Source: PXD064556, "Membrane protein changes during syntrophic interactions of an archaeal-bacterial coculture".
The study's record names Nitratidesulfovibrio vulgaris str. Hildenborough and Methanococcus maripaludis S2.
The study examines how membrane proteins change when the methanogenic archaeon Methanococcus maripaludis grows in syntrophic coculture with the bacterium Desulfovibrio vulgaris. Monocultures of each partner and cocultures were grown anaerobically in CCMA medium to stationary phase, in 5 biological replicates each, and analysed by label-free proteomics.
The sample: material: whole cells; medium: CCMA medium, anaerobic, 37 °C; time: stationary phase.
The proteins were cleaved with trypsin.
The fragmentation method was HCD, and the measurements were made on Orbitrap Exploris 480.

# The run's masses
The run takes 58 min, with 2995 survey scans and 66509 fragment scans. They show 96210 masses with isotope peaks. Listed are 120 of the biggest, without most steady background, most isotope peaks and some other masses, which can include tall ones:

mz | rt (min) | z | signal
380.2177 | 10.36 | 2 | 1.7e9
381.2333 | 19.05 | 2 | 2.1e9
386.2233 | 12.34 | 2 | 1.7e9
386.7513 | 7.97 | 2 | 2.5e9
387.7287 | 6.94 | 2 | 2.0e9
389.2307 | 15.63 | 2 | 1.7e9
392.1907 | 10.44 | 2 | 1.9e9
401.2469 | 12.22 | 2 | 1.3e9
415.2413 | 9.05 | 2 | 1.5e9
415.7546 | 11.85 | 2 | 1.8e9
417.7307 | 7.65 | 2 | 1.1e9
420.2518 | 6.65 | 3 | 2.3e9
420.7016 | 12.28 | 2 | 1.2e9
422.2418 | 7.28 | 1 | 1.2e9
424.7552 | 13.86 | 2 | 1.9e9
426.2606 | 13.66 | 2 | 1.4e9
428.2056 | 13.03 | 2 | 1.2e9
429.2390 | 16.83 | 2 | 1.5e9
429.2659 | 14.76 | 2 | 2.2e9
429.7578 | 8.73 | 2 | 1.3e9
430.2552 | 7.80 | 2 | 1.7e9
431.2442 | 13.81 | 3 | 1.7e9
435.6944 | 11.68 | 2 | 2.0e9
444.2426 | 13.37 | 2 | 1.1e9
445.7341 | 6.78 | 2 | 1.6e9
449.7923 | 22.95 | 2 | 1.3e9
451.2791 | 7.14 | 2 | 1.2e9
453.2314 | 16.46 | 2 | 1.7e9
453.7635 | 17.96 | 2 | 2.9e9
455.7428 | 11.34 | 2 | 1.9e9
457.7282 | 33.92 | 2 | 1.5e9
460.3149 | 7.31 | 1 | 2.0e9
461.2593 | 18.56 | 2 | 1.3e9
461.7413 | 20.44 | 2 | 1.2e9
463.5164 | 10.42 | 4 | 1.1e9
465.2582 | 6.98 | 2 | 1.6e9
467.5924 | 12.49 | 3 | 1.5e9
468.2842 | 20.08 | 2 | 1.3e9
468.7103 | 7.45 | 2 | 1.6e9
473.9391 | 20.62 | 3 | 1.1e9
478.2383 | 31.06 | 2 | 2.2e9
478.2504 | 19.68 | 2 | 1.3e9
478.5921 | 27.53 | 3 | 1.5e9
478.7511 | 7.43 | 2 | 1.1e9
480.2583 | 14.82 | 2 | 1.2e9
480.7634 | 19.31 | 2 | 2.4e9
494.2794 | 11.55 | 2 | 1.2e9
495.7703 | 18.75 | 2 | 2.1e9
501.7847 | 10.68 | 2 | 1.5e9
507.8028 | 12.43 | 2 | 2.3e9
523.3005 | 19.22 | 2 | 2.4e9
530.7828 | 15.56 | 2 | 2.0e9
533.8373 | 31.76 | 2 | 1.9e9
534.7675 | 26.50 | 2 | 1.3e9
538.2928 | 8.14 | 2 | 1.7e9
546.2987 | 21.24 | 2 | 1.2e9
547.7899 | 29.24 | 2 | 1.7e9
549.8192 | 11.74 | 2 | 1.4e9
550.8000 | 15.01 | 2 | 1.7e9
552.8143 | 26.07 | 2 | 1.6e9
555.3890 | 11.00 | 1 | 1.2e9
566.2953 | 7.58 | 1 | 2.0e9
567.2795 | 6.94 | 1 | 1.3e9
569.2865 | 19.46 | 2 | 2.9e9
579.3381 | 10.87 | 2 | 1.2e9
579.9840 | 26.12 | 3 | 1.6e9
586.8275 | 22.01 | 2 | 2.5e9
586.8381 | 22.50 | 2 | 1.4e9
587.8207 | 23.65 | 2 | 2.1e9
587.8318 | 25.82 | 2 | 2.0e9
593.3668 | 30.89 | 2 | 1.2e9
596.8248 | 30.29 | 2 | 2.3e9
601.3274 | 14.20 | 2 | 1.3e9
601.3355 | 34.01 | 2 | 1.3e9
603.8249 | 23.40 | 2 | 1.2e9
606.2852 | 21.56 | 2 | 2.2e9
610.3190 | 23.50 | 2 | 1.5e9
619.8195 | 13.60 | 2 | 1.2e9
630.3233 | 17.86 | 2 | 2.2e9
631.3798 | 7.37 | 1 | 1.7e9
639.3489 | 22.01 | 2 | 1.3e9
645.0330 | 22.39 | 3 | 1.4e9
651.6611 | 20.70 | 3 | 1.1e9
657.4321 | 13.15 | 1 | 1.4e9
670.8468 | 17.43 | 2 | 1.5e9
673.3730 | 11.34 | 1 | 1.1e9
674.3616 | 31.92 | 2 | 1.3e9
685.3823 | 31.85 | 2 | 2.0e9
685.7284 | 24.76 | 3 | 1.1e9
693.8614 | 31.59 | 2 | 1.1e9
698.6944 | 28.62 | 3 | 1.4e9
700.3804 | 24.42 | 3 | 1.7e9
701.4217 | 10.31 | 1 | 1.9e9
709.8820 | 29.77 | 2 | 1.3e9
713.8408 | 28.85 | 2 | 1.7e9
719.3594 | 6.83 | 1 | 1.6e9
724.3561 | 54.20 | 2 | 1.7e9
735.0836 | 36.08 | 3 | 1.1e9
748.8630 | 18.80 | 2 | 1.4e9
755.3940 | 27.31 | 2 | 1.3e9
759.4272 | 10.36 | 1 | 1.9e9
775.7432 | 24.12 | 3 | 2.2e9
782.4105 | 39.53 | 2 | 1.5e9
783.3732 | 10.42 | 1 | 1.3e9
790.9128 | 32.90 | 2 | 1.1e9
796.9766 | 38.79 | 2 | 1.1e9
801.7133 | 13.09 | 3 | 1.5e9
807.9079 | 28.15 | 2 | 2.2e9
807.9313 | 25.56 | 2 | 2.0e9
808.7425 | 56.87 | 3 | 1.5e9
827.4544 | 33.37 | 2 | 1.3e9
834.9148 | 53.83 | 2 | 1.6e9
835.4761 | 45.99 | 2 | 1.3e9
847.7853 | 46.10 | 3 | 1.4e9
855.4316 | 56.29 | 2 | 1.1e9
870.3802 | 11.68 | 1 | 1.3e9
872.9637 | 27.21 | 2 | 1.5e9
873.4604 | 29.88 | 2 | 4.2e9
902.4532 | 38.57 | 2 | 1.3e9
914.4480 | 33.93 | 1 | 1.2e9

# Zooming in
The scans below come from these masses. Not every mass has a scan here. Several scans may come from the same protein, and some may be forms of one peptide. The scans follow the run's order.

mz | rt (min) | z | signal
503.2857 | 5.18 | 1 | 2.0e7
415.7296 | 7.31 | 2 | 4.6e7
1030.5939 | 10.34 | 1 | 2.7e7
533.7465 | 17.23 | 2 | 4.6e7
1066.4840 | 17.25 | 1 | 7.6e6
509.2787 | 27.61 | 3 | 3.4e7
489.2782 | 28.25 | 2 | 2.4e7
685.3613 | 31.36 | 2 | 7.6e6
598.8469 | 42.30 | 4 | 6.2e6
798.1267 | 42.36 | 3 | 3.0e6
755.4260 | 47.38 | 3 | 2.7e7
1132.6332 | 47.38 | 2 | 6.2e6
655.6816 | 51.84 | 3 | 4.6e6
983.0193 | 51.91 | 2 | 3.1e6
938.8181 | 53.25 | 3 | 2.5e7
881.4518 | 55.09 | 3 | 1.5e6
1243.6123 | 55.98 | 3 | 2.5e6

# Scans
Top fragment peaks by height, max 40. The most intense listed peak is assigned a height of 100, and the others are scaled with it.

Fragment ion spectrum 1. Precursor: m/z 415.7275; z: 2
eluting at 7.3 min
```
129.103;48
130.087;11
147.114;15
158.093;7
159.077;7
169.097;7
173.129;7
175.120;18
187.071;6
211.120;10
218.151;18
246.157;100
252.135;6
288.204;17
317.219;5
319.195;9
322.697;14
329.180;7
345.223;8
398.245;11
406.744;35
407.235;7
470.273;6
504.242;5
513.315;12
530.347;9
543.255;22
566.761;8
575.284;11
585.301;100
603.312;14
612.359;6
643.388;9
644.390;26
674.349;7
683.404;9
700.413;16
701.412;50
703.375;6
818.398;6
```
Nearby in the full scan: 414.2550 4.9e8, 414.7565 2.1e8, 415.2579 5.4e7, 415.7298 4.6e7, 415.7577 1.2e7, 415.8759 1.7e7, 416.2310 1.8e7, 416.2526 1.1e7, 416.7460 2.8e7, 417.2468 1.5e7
Peak assignments: [(175.120, "y1"), (246.157, "y2"), (603.312, "y5"), (470.273, "b4"), (585.301, "b5"), (158.093, "y1-NH3"), (211.120, "b2-NH3")]
Leading candidate: ARLEDAR
Confidence: 0.90

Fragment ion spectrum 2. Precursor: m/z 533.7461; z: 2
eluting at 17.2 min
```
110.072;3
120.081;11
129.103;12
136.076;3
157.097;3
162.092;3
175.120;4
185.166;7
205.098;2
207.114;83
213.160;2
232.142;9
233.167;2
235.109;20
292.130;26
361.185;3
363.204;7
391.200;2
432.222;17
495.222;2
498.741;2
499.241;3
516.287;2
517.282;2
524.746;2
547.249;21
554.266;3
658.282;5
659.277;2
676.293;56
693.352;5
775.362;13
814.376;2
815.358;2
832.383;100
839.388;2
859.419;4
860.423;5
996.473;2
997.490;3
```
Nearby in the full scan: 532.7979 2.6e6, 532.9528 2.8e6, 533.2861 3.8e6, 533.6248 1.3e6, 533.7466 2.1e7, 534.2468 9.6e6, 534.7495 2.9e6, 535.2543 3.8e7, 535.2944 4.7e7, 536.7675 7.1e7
Peak assignments: [(175.120, "y1"), (232.142, "y2"), (361.185, "y3"), (432.222, "y4"), (547.249, "y5"), (676.293, "y6"), (775.362, "y7"), (832.383, "y8"), (235.109, "b2"), (292.130, "b3"), (391.200, "b4"), (658.282, "y6-H2O"), (814.376, "y8-H2O"), (815.358, "y8-NH3"), (207.114, "a2"), (363.204, "a4"), (524.746, "parent-H2O²⁺"), (129.103, "int. GV-CO"), (157.097, "int. GV"), (205.098, "int. FG"), (120.081, "imm(F)")]
Leading candidate: SFGVEDAEGR
Confidence: 0.99

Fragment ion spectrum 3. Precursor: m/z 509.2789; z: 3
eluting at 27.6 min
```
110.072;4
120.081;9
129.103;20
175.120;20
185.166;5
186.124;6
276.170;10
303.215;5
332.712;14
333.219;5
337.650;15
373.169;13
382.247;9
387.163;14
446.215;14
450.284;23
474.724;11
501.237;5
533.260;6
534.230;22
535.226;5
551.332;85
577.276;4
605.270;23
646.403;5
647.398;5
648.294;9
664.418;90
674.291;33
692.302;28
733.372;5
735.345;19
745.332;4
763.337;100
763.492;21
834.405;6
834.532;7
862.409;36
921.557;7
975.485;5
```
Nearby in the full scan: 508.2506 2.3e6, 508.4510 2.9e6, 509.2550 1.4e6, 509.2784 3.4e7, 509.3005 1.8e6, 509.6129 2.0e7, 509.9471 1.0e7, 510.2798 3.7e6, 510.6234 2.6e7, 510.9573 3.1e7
Peak assignments: [(175.120, "y1"), (303.215, "y2"), (450.284, "y3"), (551.332, "y4"), (276.170, "y4²⁺"), (664.418, "y5"), (332.712, "y5²⁺"), (763.492, "y6"), (382.247, "y6²⁺"), (921.557, "y8"), (387.163, "b3"), (534.230, "b4"), (605.270, "b5"), (692.302, "b6"), (763.337, "b7"), (862.409, "b8"), (975.485, "b9"), (646.403, "y5-H2O"), (674.291, "b6-H2O"), (337.650, "b6-H2O²⁺"), (745.332, "b7-H2O"), (373.169, "b7-H2O²⁺"), (577.276, "a5"), (735.345, "a7"), (120.081, "imm(F)")]
Leading candidate: RDDFASAVLTFKR
Confidence: 0.99

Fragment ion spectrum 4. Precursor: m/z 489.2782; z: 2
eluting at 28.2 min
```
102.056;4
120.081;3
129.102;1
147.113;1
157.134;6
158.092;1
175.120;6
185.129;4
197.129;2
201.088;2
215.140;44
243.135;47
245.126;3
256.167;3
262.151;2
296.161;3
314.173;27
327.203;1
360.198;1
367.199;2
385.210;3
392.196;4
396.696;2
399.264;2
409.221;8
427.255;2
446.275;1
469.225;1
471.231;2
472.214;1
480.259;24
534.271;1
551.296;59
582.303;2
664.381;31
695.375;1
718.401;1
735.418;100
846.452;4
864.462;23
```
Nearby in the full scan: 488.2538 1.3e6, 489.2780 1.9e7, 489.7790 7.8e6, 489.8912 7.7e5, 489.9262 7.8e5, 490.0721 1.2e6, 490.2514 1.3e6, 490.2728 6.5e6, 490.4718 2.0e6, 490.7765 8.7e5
Peak assignments: [(175.120, "y1"), (262.151, "y2"), (409.221, "y3"), (480.259, "y4"), (551.296, "y5"), (664.381, "y6"), (735.418, "y7"), (864.462, "y8"), (243.135, "b2"), (314.173, "b3"), (427.255, "b4"), (158.092, "y1-NH3"), (245.126, "y2-NH3"), (392.196, "y3-NH3"), (534.271, "y5-NH3"), (846.452, "y8-H2O"), (296.161, "b3-H2O"), (215.140, "a2"), (399.264, "a4"), (157.134, "int. AL-CO"), (185.129, "int. AL"), (201.088, "int. EA"), (256.167, "int. ALA"), (327.203, "int. ALAA"), (385.210, "int. EALA"), (102.056, "imm(E)"), (120.081, "imm(F)")]
Leading candidate: LEALAAFSR
Confidence: 0.99

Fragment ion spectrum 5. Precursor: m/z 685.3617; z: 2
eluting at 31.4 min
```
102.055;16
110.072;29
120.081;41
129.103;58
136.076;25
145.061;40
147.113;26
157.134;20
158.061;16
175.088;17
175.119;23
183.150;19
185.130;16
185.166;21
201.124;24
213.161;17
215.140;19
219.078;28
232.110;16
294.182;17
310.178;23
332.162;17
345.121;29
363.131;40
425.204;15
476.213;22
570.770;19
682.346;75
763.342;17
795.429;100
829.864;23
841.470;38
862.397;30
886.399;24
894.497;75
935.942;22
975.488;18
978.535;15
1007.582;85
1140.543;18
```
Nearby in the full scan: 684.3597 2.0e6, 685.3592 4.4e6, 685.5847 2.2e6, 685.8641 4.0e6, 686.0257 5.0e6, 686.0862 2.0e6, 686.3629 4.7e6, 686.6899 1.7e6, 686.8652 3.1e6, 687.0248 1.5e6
Against scan 3, the neutral mass is about 156.11 Da lighter. Recurring here: scan 3's b7, b8 and b9. Shifted by that mass: that scan's y2 to 147.113 (y1 here), y3 to 294.182 (y2 here).
Peak assignments: [(147.113, "y1"), (294.182, "y2"), (763.342, "b7"), (862.397, "b8"), (975.488, "b9"), (129.103, "y1-H2O"), (120.081, "imm(F)")]
Leading candidate: RDDFASAVLTFK
Confidence: 0.85
Competing matches: something unlisted (prob. 0.15)

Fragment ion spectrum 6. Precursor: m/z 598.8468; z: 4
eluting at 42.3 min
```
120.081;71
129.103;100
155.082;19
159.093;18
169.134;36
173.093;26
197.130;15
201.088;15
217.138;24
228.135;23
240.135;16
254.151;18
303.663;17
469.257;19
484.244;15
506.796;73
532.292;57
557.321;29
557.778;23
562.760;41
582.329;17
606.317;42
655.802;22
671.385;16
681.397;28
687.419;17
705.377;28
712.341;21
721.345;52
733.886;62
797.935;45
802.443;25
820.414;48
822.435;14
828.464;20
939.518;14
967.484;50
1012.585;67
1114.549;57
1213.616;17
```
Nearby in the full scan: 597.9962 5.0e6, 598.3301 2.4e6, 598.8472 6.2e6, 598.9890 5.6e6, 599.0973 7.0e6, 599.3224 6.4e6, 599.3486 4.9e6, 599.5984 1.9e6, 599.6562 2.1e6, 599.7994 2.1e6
Peak assignments: [(687.419, "y6"), (802.443, "y7"), (1012.585, "y9"), (506.796, "y9²⁺"), (557.321, "y10²⁺"), (939.518, "b8"), (129.103, "y1-H2O"), (822.435, "b7-H2O"), (217.138, "a2"), (120.081, "imm(F)")]
Leading candidate: LMPHFLTVLNLTPLDGDLVRK
Confidence: 0.90
Probable co-eluting peptide: AEKGPVVFFVDHFFR/3 at m/z 598.99, with b2 201.088, y3 469.257, b6 582.329, y4 606.317, b7 681.397, y5 721.345, y6 820.414, b8 828.464, y7 967.484, y8 1114.549, y9 1213.616

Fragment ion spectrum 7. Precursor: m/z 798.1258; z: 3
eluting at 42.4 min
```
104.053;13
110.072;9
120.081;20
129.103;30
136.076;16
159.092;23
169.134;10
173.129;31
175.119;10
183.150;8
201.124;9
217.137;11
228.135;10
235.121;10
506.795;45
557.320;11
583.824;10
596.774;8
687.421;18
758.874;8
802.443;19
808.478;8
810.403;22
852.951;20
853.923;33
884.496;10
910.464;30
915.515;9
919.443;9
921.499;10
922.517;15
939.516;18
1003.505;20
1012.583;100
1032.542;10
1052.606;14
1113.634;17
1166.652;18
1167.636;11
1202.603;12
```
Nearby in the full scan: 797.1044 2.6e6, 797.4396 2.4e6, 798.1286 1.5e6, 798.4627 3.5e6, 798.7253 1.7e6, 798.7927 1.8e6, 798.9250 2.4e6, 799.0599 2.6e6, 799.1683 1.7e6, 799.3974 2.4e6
The same neutral mass as scan 6, in a different charge state and at about the same time. The peaks in common include scan 6's b8, y6, y7, y9, y9²⁺ and y10²⁺.
Peak assignments: [(687.421, "y6"), (802.443, "y7"), (915.515, "y8"), (1012.583, "y9"), (506.795, "y9²⁺"), (1113.634, "y10"), (557.320, "y10²⁺"), (939.516, "b8"), (1052.606, "b9"), (1166.652, "b10"), (583.824, "b10²⁺"), (129.103, "y1-H2O"), (921.499, "b8-H2O"), (217.137, "a2"), (173.129, "int. TV-CO"), (201.124, "int. TV"), (228.135, "int. LN"), (235.121, "int. PH"), (104.053, "imm(M)"), (110.072, "imm(H)"), (120.081, "imm(F)")]
Leading candidate: LMPHFLTVLNLTPLDGDLVRK
Confidence: 0.90

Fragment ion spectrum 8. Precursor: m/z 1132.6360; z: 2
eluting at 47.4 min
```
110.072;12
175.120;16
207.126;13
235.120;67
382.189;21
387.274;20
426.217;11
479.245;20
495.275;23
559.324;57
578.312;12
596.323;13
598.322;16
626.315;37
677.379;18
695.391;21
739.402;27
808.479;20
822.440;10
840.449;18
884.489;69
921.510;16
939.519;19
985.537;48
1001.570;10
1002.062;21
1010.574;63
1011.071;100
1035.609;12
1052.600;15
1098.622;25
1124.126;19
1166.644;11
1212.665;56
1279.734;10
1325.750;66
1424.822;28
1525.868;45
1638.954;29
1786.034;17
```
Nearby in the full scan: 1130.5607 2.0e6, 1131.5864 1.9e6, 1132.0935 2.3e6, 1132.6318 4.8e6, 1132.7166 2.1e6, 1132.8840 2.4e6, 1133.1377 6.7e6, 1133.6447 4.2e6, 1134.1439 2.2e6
Relative to scan 7, the neutral mass is about 128.10 Da lighter. The peaks in common include that scan's b8, b9 and b10. Moved by the same mass: scan 7's y6 to 559.324 (y5 here), y9 to 884.489 (y8 here), y10 to 985.537 (y9 here).
Peak assignments: [(175.120, "y1"), (387.274, "y3"), (559.324, "y5"), (884.489, "y8"), (985.537, "y9"), (1098.622, "y10"), (1212.665, "y11"), (1325.750, "y12"), (1424.822, "y13"), (1525.868, "y14"), (1638.954, "y15"), (1786.034, "y16"), (1010.574, "y18²⁺"), (479.245, "b4"), (626.315, "b5"), (739.402, "b6"), (840.449, "b7"), (939.519, "b8"), (1052.600, "b9"), (1166.644, "b10"), (1279.734, "b11"), (598.322, "y11-NH3²⁺"), (1001.570, "y18-H2O²⁺"), (1002.062, "y18-NH3²⁺"), (822.440, "b7-H2O"), (921.510, "b8-H2O"), (1124.126, "parent-NH3²⁺"), (207.126, "int. PH-CO"), (235.120, "int. PH"), (382.189, "int. PHF"), (495.275, "int. PHFL"), (596.323, "int. PHFLT"), (695.391, "int. PHFLTV"), (110.072, "imm(H)"), (1011.071, "y18²⁺ isotope")]
Leading candidate: LMPHFLTVLNLTPLDGDLVR
Confidence: 0.99

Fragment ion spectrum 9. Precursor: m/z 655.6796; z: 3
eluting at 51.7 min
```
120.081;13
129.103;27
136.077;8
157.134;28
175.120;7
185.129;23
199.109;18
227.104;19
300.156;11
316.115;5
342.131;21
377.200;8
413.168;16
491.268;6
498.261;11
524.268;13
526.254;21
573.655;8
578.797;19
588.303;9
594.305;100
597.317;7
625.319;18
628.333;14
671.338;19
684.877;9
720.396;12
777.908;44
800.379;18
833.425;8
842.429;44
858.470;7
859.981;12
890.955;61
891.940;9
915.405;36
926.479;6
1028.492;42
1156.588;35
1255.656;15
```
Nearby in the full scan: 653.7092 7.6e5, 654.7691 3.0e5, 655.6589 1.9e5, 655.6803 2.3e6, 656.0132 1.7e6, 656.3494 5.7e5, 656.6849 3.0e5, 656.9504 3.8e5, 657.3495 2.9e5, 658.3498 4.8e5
Peak assignments: [(175.120, "y1"), (377.200, "y3"), (524.268, "y4"), (671.338, "y5"), (800.379, "y6"), (915.405, "y7"), (1028.492, "y8"), (1156.588, "y9"), (578.797, "y9²⁺"), (1255.656, "y10"), (628.333, "y10²⁺"), (684.877, "y11²⁺"), (720.396, "y12²⁺"), (777.908, "y13²⁺"), (842.429, "y14²⁺"), (890.955, "y15²⁺"), (594.305, "y15³⁺"), (926.479, "y16²⁺"), (185.129, "b2"), (526.254, "b5"), (833.425, "y14-H2O²⁺"), (157.134, "a2"), (498.261, "a5"), (199.109, "int. PE-CO"), (227.104, "int. PE"), (300.156, "int. DAL"), (316.115, "int. EDA"), (342.131, "int. PED"), (413.168, "int. APED"), (625.319, "int. PEDALV"), (120.081, "imm(F)")]
Leading candidate: LAPEDALVKLDEFFMAR
Confidence: 0.99

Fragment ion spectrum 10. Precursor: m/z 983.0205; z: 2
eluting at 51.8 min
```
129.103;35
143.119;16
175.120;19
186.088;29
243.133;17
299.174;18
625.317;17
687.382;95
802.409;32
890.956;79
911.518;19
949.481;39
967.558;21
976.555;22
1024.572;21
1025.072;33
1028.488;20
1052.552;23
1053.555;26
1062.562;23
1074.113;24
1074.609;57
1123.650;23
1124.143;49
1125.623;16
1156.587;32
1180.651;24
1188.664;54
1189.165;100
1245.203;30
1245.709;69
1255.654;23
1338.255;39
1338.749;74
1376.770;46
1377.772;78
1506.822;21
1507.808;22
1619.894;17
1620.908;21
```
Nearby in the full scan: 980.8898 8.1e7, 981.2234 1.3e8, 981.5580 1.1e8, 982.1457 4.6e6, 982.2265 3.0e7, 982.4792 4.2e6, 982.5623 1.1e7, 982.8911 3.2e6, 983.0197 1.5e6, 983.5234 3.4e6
Same neutral mass as scan 9, in a different charge state and at about the same time. The peaks in common include scan 9's y1, y8, y9, y10 and y15²⁺.
Peak assignments: [(175.120, "y1"), (1028.488, "y8"), (1156.587, "y9"), (1255.654, "y10"), (890.956, "y15²⁺")]
Leading candidate: LAPEDALVKLDEFFMAR
Confidence: 0.90

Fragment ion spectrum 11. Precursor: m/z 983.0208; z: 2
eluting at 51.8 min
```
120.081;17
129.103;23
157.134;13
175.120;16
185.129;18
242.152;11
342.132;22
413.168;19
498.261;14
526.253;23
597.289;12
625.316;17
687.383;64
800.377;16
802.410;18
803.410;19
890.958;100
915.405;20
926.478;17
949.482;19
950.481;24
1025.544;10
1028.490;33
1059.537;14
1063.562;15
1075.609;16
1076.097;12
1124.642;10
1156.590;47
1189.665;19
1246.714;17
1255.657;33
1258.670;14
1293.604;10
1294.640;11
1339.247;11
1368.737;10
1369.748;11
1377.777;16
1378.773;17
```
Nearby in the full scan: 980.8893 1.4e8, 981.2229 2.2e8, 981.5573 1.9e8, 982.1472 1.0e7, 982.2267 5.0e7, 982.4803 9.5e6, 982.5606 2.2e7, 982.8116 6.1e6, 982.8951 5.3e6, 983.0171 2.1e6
Same precursor as scan 10 and at about the same time. Shared peaks include that scan's y1, y8, y9, y10 and y15²⁺.
Peak assignments: [(175.120, "y1"), (800.377, "y6"), (915.405, "y7"), (1028.490, "y8"), (1156.590, "y9"), (1255.657, "y10"), (1368.737, "y11"), (890.958, "y15²⁺"), (926.478, "y16²⁺"), (185.129, "b2"), (526.253, "b5"), (597.289, "b6"), (157.134, "a2"), (498.261, "a5"), (342.132, "int. PED"), (413.168, "int. APED"), (120.081, "imm(F)"), (1369.748, "y11 isotope")]
Leading candidate: LAPEDALVKLDEFFMAR
Confidence: 0.99

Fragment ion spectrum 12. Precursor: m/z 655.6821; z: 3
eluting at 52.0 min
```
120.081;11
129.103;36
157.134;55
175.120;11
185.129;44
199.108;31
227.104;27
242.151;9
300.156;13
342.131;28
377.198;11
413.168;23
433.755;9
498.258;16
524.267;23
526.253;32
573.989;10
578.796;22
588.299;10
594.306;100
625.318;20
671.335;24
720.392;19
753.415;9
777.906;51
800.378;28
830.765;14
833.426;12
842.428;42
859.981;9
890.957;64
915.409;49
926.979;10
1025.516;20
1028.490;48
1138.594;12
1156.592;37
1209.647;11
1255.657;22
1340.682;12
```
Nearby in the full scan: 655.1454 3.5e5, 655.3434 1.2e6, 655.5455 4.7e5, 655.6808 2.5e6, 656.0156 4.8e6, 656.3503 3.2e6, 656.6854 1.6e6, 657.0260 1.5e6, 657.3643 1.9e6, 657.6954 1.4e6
The same neutral mass as scan 10, at another charge and at about the same time. Recurring here: scan 10's y1, y8, y9, y10 and y15²⁺.
Peak assignments: [(175.120, "y1"), (377.198, "y3"), (524.267, "y4"), (671.335, "y5"), (800.378, "y6"), (915.409, "y7"), (1028.490, "y8"), (1156.592, "y9"), (578.796, "y9²⁺"), (1255.657, "y10"), (720.392, "y12²⁺"), (777.906, "y13²⁺"), (842.428, "y14²⁺"), (890.957, "y15²⁺"), (594.306, "y15³⁺"), (185.129, "b2"), (526.253, "b5"), (833.426, "y14-H2O²⁺"), (157.134, "a2"), (498.258, "a5"), (199.108, "int. PE-CO"), (227.104, "int. PE"), (300.156, "int. DAL"), (342.131, "int. PED"), (413.168, "int. APED"), (625.318, "int. PEDALV"), (120.081, "imm(F)")]
Leading candidate: LAPEDALVKLDEFFMAR
Confidence: 0.99

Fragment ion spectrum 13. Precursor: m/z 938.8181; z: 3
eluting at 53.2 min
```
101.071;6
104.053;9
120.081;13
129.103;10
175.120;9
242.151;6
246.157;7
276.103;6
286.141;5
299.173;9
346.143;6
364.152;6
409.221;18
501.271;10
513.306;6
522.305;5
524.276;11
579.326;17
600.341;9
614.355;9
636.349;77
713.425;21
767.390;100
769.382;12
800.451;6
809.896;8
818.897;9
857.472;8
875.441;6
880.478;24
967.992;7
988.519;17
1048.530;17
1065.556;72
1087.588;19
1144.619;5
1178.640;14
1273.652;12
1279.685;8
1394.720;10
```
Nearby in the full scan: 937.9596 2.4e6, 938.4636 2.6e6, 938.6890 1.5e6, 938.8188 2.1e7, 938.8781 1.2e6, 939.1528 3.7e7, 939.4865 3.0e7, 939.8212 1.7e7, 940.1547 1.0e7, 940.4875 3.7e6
Peak assignments: [(175.120, "y1"), (246.157, "y2"), (409.221, "y3"), (522.305, "y4"), (579.326, "y5"), (636.349, "y6"), (767.390, "y7"), (880.478, "y8"), (1065.556, "y10"), (1178.640, "y11"), (1279.685, "y12"), (1394.720, "y13"), (501.271, "b5"), (614.355, "b6"), (713.425, "b7"), (800.451, "b8"), (857.472, "b9"), (988.519, "b10"), (1087.588, "b11"), (1144.619, "b12"), (1273.652, "b13"), (818.897, "b16²⁺"), (875.441, "b17²⁺"), (967.992, "b19²⁺"), (1048.530, "y10-NH3"), (809.896, "b16-H2O²⁺"), (242.151, "int. LQ"), (276.103, "int. SGM"), (286.141, "int. GDL"), (299.173, "int. LQG"), (346.143, "int. FDT-H2O"), (364.152, "int. FDT"), (101.071, "imm(Q)"), (104.053, "imm(M)"), (120.081, "imm(F)")]
Leading candidate: LSKGDLVSGMVGEFDTLQGIMGGIYAR
Confidence: 0.99

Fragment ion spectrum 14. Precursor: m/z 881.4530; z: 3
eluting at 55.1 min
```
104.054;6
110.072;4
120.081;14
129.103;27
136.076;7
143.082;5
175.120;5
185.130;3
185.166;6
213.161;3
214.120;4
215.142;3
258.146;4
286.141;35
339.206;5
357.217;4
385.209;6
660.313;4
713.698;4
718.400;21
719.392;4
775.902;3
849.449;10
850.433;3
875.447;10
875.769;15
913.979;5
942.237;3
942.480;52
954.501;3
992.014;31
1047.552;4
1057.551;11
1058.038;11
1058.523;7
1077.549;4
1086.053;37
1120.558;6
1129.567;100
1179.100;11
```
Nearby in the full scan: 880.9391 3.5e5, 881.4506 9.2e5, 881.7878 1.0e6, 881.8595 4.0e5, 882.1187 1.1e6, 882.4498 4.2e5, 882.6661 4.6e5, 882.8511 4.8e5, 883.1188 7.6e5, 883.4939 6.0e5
Peak assignments: [(175.120, "y1"), (718.400, "y13²⁺"), (849.449, "y15²⁺"), (913.979, "y16²⁺"), (942.480, "y17²⁺"), (992.014, "y18²⁺"), (1057.551, "y19²⁺"), (1086.053, "y20²⁺"), (1129.567, "y21²⁺"), (1179.100, "y22²⁺"), (286.141, "b3"), (385.209, "b4"), (660.313, "b7"), (1077.549, "y20-NH3²⁺"), (1120.558, "y21-H2O²⁺"), (258.146, "a3"), (357.217, "a4"), (875.447, "parent-H2O³⁺"), (875.769, "parent-NH3³⁺"), (185.166, "int. LV-CO"), (213.161, "int. LV"), (215.142, "int. TL"), (104.054, "imm(M)"), (120.081, "imm(F)"), (136.076, "imm(Y)")]
Leading candidate: GDLVSGMVGEFDTLQGIMGGIYARR
Confidence: 0.90

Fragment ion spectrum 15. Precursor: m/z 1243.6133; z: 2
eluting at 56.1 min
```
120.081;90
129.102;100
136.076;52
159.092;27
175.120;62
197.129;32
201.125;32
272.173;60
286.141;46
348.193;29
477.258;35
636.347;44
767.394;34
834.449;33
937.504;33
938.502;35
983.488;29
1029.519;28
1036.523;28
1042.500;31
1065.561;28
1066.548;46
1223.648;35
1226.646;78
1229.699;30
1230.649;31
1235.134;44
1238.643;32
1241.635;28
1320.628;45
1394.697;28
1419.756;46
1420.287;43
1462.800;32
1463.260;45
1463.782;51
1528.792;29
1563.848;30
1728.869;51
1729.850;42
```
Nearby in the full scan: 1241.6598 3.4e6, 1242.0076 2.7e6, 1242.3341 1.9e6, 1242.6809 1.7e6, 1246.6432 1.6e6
Compared with scan 13, this peptide measures about 328.22 Da lighter. Shared peaks include scan 13's y1, y6, y7, y10 and y13. Shifted by that mass: scan 13's b6 to 286.141 (b3 here).
Peak assignments: [(175.120, "y1"), (636.347, "y6"), (767.394, "y7"), (937.504, "y9"), (1065.561, "y10"), (1394.697, "y13"), (286.141, "b3"), (1042.500, "y20-H2O²⁺"), (348.193, "int. IYA"), (120.081, "imm(F)"), (136.076, "imm(Y)"), (938.502, "y9 isotope")]
Leading candidate: GDLVSGMVGEFDTLQGIMGGIYAR
Confidence: 0.90

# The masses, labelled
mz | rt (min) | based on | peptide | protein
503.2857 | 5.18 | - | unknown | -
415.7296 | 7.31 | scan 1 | ARLEDAR | glyS
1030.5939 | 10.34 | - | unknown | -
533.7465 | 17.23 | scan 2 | SFGVEDAEGR | glyS
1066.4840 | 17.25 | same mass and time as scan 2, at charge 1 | SFGVEDAEGR | glyS
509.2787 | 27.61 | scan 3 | RDDFASAVLTFKR | glyS
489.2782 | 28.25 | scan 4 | LEALAAFSR | glyS
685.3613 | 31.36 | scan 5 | RDDFASAVLTFK | glyS
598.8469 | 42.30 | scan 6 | LMPHFLTVLNLTPLDGDLVRK | glyS
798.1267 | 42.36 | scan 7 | LMPHFLTVLNLTPLDGDLVRK | glyS
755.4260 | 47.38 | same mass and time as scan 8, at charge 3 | LMPHFLTVLNLTPLDGDLVR | glyS
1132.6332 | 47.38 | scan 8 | LMPHFLTVLNLTPLDGDLVR | glyS
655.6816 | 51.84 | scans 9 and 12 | LAPEDALVKLDEFFMAR | glyS
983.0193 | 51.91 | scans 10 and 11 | LAPEDALVKLDEFFMAR | glyS
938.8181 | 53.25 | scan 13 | LSKGDLVSGMVGEFDTLQGIMGGIYAR | glyS
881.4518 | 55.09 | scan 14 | GDLVSGMVGEFDTLQGIMGGIYARR | glyS
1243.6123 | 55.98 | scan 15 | GDLVSGMVGEFDTLQGIMGGIYAR | glyS

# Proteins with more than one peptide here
- Scans 1, 2, 3, 4, 5, 6, 7, 8, 9, 10, 11, 12, 13, 14 and 15: 11 peptides of Glycine--tRNA ligase beta subunit (glyS, Q72AU3, Nitratidesulfovibrio vulgaris). These scans cover residues 285-315, 323-329, 391-418, 517-533 and 566-587 of its 696 residues.